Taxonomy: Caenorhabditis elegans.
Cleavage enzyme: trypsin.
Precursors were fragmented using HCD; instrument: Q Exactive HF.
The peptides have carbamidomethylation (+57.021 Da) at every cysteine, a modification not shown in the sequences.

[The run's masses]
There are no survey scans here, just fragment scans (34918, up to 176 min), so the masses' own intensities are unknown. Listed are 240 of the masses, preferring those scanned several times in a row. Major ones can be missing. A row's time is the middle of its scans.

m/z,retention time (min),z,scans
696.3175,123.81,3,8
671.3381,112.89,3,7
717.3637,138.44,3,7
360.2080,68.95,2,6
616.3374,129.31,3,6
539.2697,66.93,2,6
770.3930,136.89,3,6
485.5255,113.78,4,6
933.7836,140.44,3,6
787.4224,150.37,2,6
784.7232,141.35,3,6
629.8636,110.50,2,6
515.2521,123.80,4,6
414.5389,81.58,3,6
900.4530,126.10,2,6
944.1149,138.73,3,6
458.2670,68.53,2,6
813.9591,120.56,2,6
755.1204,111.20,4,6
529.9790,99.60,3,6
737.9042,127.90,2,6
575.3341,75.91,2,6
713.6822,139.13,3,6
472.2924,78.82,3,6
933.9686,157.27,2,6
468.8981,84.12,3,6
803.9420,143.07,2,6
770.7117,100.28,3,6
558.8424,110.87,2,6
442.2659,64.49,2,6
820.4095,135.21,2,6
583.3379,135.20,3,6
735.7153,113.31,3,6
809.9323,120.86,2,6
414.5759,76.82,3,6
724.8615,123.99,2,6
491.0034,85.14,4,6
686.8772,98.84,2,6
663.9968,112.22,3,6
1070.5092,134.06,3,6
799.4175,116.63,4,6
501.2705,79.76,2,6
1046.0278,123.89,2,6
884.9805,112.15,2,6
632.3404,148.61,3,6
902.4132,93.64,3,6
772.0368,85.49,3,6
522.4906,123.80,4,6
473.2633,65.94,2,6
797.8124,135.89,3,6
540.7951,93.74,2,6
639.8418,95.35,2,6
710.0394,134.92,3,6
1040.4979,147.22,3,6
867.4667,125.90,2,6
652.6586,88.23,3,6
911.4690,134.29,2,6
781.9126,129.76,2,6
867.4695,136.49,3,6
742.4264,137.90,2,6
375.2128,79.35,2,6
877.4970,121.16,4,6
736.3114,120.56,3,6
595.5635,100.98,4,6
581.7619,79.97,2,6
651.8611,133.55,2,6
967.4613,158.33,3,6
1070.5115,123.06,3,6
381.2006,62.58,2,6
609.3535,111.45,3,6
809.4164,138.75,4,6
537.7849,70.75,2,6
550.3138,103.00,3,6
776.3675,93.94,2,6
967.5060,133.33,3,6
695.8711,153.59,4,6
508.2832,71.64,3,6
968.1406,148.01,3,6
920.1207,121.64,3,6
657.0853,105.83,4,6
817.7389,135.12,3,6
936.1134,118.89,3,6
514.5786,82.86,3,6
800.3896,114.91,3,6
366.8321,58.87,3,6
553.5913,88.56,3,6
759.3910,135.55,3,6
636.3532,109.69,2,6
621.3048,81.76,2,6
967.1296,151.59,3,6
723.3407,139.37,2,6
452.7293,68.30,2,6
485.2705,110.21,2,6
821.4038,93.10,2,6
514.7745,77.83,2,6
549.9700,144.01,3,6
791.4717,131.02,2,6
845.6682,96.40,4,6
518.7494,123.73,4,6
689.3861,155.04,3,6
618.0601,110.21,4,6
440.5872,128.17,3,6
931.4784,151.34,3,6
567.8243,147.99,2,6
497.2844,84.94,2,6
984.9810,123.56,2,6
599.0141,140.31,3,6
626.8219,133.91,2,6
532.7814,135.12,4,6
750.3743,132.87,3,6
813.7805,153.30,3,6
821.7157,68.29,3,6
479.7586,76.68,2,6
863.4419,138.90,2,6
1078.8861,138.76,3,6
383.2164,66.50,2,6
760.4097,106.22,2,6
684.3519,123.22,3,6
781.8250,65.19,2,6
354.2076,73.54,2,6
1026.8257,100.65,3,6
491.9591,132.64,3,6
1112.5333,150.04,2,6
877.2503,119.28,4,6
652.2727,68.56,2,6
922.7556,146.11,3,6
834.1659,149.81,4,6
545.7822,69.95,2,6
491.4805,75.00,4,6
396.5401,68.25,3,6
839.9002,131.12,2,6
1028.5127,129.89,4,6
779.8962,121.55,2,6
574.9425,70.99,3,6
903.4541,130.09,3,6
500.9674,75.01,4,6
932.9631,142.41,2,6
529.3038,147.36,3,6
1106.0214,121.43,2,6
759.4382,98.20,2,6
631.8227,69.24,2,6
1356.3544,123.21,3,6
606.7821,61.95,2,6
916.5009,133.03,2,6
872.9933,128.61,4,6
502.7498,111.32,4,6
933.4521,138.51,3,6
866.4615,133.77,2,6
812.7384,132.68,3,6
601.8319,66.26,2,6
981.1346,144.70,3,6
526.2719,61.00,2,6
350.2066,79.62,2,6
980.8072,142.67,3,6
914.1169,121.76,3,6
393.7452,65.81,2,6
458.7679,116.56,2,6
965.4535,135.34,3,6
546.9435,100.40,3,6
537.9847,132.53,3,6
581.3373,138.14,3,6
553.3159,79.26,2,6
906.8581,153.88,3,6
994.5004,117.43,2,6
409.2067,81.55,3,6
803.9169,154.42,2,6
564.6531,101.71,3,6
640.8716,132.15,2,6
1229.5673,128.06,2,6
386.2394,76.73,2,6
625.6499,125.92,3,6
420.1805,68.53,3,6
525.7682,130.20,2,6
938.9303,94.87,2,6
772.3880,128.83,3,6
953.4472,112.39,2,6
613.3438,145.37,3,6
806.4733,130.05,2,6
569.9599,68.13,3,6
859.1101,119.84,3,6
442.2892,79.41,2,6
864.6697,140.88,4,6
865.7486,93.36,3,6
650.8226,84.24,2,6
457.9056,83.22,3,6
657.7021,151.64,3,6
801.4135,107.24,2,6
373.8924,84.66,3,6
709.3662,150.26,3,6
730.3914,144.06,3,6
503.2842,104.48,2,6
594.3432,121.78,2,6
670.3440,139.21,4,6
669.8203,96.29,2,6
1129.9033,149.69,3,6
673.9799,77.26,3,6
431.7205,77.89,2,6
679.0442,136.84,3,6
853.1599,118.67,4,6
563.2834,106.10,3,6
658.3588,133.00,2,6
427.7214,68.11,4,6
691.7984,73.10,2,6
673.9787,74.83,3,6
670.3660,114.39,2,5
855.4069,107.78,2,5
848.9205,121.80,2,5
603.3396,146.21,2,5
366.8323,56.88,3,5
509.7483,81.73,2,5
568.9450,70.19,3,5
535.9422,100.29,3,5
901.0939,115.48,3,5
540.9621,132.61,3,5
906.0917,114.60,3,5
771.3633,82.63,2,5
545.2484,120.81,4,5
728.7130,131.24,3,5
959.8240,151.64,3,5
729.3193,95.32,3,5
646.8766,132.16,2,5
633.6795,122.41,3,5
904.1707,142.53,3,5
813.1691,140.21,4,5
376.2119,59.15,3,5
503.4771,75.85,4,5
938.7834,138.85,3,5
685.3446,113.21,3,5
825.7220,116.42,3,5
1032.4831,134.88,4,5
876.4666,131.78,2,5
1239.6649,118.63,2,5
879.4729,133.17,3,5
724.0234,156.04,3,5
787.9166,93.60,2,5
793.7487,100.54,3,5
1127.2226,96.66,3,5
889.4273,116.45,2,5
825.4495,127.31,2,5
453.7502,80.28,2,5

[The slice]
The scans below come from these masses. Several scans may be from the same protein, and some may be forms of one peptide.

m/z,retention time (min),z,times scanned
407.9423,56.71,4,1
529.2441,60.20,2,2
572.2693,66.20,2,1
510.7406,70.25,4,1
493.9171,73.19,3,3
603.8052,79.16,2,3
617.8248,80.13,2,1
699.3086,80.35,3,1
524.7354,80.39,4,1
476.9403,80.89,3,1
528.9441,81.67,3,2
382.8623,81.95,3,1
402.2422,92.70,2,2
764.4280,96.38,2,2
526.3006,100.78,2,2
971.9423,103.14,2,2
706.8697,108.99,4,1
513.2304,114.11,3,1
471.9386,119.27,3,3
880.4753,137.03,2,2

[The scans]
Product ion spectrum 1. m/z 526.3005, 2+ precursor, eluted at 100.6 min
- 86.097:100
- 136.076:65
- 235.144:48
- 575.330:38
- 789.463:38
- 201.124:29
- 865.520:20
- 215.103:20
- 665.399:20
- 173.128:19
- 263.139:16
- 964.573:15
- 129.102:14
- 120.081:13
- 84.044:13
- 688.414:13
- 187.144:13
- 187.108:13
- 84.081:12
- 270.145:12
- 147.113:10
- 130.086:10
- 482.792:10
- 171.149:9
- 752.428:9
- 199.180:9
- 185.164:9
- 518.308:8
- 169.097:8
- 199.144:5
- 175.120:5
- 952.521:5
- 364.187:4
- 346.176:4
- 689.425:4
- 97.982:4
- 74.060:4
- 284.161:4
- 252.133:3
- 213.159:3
Assignments:
immonium T 74.060
immonium L/I 86.097
immonium F 120.081
immonium Y 136.076
y1 175.120
a2 235.144
b2 263.139
b3-H2O 346.176
b3 364.187
y4 518.308
y5 575.330
y6 688.414
y7 789.463
y8 952.521
Best candidate: VYTIGPVFR - 99%
Source protein: Aspartate--tRNA ligase, cytoplasmic (dars-1, Q03577)

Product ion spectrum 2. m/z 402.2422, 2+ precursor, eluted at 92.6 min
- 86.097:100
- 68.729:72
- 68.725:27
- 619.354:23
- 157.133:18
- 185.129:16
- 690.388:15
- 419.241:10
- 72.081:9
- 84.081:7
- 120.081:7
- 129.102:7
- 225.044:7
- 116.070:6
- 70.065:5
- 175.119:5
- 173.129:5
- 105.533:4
Assignments:
immonium P 70.065
immonium L/I 86.097
immonium F 120.081
a2 157.133
y1 175.119
b2 185.129
y3 419.241
y5 619.354
y6 690.388
Best candidate: LASLFPR - 95%
Source protein: Aspartate--tRNA ligase, cytoplasmic (dars-1, Q03577)

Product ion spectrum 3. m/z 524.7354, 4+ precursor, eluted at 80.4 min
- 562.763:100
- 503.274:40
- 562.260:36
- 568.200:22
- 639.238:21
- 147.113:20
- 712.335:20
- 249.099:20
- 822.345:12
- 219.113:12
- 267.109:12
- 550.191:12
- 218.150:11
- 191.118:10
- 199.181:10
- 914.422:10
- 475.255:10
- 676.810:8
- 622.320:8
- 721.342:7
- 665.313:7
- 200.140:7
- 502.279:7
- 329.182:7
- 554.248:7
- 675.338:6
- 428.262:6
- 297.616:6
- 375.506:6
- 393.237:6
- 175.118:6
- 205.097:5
Assignments:
y1 147.113
y2-H2O 200.140
y2 218.150
b2-H2O 249.099
b2 267.109
y3-NH3 329.182
y4 475.255
b5-H2O 550.191
b5 568.200
y5 622.320
b6 639.238
y7 914.422
Best candidate: EHGEDAQESAKEYFEQAK - 99%
Source protein: Plant Late Embryo Abundant (LEA) related (lea-1, H2FLL1)

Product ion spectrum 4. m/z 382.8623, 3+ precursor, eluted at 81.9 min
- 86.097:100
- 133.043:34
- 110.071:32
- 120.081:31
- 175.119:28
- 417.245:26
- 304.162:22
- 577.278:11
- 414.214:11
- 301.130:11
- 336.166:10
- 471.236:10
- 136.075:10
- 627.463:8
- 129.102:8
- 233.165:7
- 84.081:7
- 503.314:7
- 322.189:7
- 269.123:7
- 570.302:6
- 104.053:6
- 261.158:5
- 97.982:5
Assignments:
immonium L/I 86.097
immonium H 110.071
immonium C(cam) 133.043
immonium Y 136.075
y1 175.119
b2 301.130
y2 304.162
b3 414.214
y3 417.245
b4 471.236
b5 570.302
y4 577.278
Best candidate: YHLGVCIER - 99%
Source protein: 2-oxoglutarate dehydrogenase, mitochondrial (ogdh-1, O61199)

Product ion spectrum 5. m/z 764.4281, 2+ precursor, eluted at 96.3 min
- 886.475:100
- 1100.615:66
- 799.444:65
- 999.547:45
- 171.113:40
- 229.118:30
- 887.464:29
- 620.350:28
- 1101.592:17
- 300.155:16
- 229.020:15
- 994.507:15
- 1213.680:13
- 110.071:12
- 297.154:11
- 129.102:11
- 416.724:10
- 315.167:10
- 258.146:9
Assignments:
b2 171.113
int. GSL 258.146
b4-H2O 297.154
b4 315.167
y7 799.444
y8 886.475
y9 999.547
y10 1100.615
y11 1213.680
Best candidate: AVGSLTLSPINSNVR - 90%
Source protein: J domain-containing protein (dnj-9, P91243)

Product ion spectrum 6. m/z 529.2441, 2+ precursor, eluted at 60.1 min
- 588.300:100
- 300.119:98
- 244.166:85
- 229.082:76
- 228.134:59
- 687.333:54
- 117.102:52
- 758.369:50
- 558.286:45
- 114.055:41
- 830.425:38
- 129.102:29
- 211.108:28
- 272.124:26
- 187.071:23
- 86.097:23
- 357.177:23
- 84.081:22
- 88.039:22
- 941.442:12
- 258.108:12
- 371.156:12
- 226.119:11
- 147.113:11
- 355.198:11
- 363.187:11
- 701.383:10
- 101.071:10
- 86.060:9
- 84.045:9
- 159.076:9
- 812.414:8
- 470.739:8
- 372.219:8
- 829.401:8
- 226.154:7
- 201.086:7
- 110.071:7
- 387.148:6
Assignments:
immonium E-H2O 84.045
immonium K-NH3 84.081
a1 86.060
immonium D 88.039
immonium Q 101.071
b1 114.055
y1-H2O 129.102
y1 147.113
int. DA-CO 159.076
int. DA 187.071
a2 201.086
int. QP 226.119
y2-H2O 226.154
b2 229.082
y2 244.166
int. EQ 258.108
a3 272.124
b3 300.119
y3-NH3 355.198
b4 371.156
y3 372.219
int. DAAE 387.148
y5 558.286
y6 687.333
y7 758.369
y8 829.401
Best candidate: [Acetyl]-ADAAEGEQPK - 99%
Source protein: Aspartate--tRNA ligase, cytoplasmic (dars-1, Q03577)
Likely interfering peptide: VQEIPQSEK, charge 2, m/z 529.28; its peaks: b2 228.134, b3 357.177, y3 363.187, y5 588.300, y6 701.383, y7 830.425

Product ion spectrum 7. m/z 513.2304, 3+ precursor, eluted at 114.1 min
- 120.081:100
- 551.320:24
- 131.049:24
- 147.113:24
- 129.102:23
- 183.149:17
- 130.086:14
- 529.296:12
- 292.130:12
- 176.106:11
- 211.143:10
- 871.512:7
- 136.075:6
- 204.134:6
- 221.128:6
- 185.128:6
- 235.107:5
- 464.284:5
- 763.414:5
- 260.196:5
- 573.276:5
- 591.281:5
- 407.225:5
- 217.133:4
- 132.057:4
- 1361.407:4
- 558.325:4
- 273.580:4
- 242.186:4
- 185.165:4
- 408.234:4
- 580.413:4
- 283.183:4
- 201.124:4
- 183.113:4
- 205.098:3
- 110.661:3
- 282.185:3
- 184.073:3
Assignments: no assignments
Best candidate: no peptide assigned

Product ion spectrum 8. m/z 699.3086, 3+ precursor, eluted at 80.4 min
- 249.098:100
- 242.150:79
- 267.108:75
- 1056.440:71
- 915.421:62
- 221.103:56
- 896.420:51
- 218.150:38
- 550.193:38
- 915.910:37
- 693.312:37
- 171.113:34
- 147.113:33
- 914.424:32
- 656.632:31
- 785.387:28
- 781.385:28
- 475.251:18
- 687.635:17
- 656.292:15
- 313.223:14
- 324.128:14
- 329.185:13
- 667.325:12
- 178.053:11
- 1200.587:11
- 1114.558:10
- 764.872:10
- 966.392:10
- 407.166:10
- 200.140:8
The same neutral mass as scan 3, at another charge and at about the same time. The peaks in common include that scan's b2, y1, y2, y4 and y7.
Assignments:
y1 147.113
y2-H2O 200.140
y2 218.150
b2-H2O 249.098
b2 267.108
b3 324.128
y3-NH3 329.185
y4 475.251
b5-H2O 550.193
prec-H2O 3+ 693.312
y13 2+ 764.872
y6 785.387
y7-H2O 896.420
y7 914.424
y16 2+ 915.421
b17-H2O 2+ 966.392
y10 1200.587
Best candidate: EHGEDAQESAKEYFEQAK - 99%
Source protein: Plant Late Embryo Abundant (LEA) related (lea-1, H2FLL1)

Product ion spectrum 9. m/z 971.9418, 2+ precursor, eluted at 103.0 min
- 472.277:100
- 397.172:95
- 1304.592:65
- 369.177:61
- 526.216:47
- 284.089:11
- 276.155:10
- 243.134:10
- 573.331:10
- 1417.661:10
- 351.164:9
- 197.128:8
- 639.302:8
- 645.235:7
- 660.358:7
Assignments:
int. PV 197.128
int. IE 243.134
y2 276.155
b3 284.089
a4 369.177
b4 397.172
y4 472.277
b5 526.216
y5 573.331
b6 639.302
y6 660.358
y12 1304.592
y13 1417.661
Best candidate: EN[Ammonia-loss]GIEIGDEDDLSTPVEK - 40% / something unlisted - 60%
Source protein: Aspartate--tRNA ligase, cytoplasmic (dars-1, Q03577), if the peptide is right

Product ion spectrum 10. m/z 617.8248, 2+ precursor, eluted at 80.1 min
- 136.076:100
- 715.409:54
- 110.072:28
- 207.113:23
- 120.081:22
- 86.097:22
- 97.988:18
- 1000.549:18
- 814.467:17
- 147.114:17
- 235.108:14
Assignments:
immonium Y 136.076
a2 207.113
b2 235.108
y7 715.409
y8 814.467
y10 1000.549
Best candidate: YAGEVGDVVVAR - 90%
Source protein: Exosome complex component RRP4 homolog (exos-2, Q95XD0)

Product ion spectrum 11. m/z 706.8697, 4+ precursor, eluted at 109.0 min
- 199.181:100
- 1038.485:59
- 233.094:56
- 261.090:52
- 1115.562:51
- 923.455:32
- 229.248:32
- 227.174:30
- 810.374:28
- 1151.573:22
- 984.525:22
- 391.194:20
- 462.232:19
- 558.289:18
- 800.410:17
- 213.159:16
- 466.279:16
Assignments:
a2 199.181
b2 227.174
int. QYV 391.194
y3 466.279
y8 2+ 558.289
y7 984.525
y8 1115.562
Best candidate: LLATQAHLGSTNLNFQMQQYVYKR - 60% / something unlisted - 40%
Source protein: Small ribosomal subunit protein uS2 (rps-0, P46769), if the peptide is right

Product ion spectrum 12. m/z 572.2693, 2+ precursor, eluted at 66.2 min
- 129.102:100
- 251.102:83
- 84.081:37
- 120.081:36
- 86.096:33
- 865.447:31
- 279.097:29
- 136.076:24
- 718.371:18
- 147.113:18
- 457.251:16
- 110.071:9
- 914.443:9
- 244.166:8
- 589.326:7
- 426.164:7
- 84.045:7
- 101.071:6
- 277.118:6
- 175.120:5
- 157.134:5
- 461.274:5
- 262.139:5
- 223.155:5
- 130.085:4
Assignments:
immonium E-H2O 84.045
immonium K-NH3 84.081
immonium Q 101.071
immonium F 120.081
y1-H2O 129.102
y1-NH3 130.085
immonium Y 136.076
y1 147.113
a2 251.102
y2 262.139
int. FE 277.118
b2 279.097
b3 426.164
y4 461.274
y5 589.326
y6 718.371
y7 865.447
Best candidate: DYFEQAKDK - 99%
Source protein: Plant Late Embryo Abundant (LEA) related (lea-1, H2FLL1)

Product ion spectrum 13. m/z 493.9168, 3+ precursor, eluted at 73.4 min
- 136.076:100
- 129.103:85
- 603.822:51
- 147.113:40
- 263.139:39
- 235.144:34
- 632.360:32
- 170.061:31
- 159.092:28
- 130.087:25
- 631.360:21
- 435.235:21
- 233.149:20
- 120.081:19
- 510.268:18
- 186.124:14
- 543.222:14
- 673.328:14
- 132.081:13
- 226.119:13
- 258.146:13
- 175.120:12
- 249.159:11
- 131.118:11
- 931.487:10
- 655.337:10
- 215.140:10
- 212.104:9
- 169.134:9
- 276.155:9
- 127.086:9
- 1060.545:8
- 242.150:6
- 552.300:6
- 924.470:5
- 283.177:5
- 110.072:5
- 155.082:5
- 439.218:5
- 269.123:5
Assignments: no assignments
Best candidate: not identified

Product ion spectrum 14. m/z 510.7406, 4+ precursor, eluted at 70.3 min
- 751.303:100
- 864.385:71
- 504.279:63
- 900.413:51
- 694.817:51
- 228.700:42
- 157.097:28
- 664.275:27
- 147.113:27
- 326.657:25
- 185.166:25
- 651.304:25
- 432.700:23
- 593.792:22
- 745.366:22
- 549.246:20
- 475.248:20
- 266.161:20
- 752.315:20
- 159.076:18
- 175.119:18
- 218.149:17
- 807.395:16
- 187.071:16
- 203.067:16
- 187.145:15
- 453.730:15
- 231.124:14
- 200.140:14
Assignments:
y1 147.113
y2-H2O 200.140
y2 218.149
b2 266.161
b6 2+ 326.657
y4 475.248
y10 2+ 593.792
y11 2+ 651.304
y12 2+ 694.817
y7 900.413
Best candidate: KHGEEASDSAKDYFEQAK - 90%
Source protein: Plant Late Embryo Abundant (LEA) related (lea-1, H2FLL1)

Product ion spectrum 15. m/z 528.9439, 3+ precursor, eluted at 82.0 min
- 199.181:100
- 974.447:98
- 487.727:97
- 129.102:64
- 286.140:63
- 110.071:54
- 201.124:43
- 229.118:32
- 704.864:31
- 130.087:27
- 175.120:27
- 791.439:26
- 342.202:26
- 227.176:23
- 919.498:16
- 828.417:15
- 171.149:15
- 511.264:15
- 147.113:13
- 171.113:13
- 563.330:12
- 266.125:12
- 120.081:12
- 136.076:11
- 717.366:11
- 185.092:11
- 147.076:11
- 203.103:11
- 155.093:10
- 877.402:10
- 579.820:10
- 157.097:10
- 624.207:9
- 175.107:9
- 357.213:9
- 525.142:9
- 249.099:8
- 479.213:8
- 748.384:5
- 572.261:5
Assignments:
int. GV-CO 129.102
int. GV 157.097
int. IG 171.113
y1 175.120
a2 199.181
int. ID-CO 201.124
b2 227.176
int. ID 229.118
int. DIG 286.140
b3 342.202
y8-NH3 2+ 479.213
y8 2+ 487.727
y6 717.366
y7 877.402
y8 974.447
Best candidate: LIDIGVPCNNKGER - 90%
Source protein: Small ribosomal subunit protein uS2 (rps-0, P46769)

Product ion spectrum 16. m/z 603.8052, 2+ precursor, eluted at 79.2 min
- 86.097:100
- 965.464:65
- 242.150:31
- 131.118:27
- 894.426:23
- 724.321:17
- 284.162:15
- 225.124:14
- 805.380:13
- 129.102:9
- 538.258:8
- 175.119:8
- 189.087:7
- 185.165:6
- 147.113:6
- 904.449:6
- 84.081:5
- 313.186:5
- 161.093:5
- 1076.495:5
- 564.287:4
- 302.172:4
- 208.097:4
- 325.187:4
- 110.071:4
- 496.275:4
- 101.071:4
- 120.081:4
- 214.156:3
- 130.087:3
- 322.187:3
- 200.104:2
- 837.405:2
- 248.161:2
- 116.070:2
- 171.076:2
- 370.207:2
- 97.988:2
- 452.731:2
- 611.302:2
Assignments:
immonium L/I 86.097
immonium Q 101.071
immonium F 120.081
y1 175.119
int. QA 200.104
a2 214.156
b2-NH3 225.124
b2 242.150
b3 313.186
y2 322.187
b4 370.207
y4 564.287
y5 724.321
y6 837.405
y7 894.426
y8 965.464
y9-NH3 1076.495
Best candidate: IQAGICNQFR - 99%
Source protein: Aspartate--tRNA ligase, cytoplasmic (dars-1, Q03577)

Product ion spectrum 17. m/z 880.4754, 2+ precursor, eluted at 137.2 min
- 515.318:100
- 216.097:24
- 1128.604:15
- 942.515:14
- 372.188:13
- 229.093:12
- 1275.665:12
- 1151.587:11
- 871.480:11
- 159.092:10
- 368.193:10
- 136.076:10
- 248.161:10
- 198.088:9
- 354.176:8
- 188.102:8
Assignments:
immonium W 159.092
a2 188.102
b2-H2O 198.088
b2 216.097
y2 248.161
b4-H2O 354.176
b4 372.188
y5 515.318
y8 871.480
y9 942.515
y10 1128.604
y11 1275.665
Best candidate: NTVGLFWADLQPGLTK - 99%
Source protein: SCP domain-containing protein (CELE_Y69A2AR.22, Q95XI6)

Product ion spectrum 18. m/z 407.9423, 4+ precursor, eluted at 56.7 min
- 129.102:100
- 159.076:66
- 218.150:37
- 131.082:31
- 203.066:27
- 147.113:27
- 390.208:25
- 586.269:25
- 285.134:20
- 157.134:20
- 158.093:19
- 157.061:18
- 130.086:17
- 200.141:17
Assignments:
y1-H2O 129.102
y1-NH3 130.086
a2 131.082
y1 147.113
b2 159.076
y2-H2O 200.141
int. SD 203.066
y2 218.150
y11 2+ 586.269
Best candidate: ASDALDSAQKHGDDAK - 85% / something unlisted - 15%
Source protein: Plant Late Embryo Abundant (LEA) related (lea-1, H2FLL1)

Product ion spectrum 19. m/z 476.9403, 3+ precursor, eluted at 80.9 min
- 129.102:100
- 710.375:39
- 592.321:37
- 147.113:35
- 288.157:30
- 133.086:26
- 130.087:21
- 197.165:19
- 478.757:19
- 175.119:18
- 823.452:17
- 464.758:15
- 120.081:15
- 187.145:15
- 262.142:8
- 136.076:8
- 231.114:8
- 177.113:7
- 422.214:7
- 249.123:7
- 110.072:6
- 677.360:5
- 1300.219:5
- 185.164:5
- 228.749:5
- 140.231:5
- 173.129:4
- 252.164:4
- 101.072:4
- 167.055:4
Assignments:
immonium F 120.081
y1-H2O 129.102
y1-NH3 130.087
y1 147.113
b4 2+ 288.157
b7 2+ 422.214
b8 2+ 478.757
b10 2+ 592.321
Best candidate: RRFDGPNIINVK - 90%
Source protein: Small ribosomal subunit protein uS2 (rps-0, P46769)

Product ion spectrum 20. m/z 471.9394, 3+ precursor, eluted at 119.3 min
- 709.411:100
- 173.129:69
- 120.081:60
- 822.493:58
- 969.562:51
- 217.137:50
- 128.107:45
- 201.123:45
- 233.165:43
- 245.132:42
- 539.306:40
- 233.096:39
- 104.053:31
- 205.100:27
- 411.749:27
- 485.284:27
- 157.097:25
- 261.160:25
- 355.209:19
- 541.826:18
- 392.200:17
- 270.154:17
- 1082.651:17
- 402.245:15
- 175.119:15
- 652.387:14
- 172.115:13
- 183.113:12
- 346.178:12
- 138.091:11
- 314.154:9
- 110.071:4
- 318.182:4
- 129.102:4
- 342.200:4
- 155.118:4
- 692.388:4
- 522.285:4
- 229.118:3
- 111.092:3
Assignments:
immonium M 104.053
immonium H 110.071
immonium F 120.081
a2 173.129
y1 175.119
b2-H2O 183.113
b2 201.123
int. TM-CO 205.100
int. ML-CO 217.137
int. TM 233.096
int. LF-CO 233.165
int. ML 245.132
int. LF 261.160
y4 2+ 270.154
b3-H2O 314.154
y5-NH3 2+ 318.182
int. TML 346.178
y6 2+ 355.209
int. MLF 392.200
y3 402.245
y7 2+ 411.749
y8 2+ 485.284
y4 539.306
y9 2+ 541.826
y5 652.387
y6-NH3 692.388
y6 709.411
y7 822.493
y8 969.562
y9 1082.651
Best candidate: VTMLFLGLHNIR - 99%
Source protein: Aspartate--tRNA ligase, cytoplasmic (dars-1, Q03577)

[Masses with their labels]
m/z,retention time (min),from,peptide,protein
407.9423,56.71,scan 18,ASDALDSAQKHGDDAK,lea-1
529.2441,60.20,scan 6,[Acetyl]-ADAAEGEQPK,dars-1
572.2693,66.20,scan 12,DYFEQAKDK,lea-1
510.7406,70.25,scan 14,KHGEEASDSAKDYFEQAK,lea-1
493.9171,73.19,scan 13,unlabelled,-
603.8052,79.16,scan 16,IQAGICNQFR,dars-1
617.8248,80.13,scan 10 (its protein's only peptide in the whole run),YAGEVGDVVVAR,exos-2 (rests on one peptide)
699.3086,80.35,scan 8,EHGEDAQESAKEYFEQAK,lea-1
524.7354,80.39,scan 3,EHGEDAQESAKEYFEQAK,lea-1
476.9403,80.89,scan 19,RRFDGPNIINVK,rps-0
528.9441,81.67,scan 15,LIDIGVPCNNKGER,rps-0
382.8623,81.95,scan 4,YHLGVCIER,ogdh-1
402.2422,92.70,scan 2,LASLFPR,dars-1
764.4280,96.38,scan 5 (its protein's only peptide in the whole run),AVGSLTLSPINSNVR,dnj-9 (rests on one peptide)
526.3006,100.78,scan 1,VYTIGPVFR,dars-1
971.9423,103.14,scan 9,EN[Ammonia-loss]GIEIGDEDDLSTPVEK (only a guess),"dars-1, if the peptide is right"
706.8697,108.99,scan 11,LLATQAHLGSTNLNFQMQQYVYKR (uncertain),"rps-0, if the peptide is right"
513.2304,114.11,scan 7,unlabelled,-
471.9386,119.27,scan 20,VTMLFLGLHNIR,dars-1
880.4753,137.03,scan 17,NTVGLFWADLQPGLTK,SCP domain-containing protein (Q95XI6)

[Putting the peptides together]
- Scans 1, 2, 6, 16 and 20: 5 peptides of Aspartate--tRNA ligase, cytoplasmic (dars-1, Q03577). These scans cover residues 2-11, 228-237, 295-303 and 506-524 of its 531 residues. Scan 9 may belong here too.
- Scans 3, 8, 12, 14 and 18: 4 peptides of Plant Late Embryo Abundant (LEA) related (lea-1, H2FLL1). These scans cover residues 1019-1036, 1039-1054 and 1077-1096 of its 1397 residues.
- Scans 15 and 19: 2 peptides of Small ribosomal subunit protein uS2 (rps-0, P46769). These scans cover residues 41-52 and 156-169 of its 276 residues. Scan 11 may belong here too.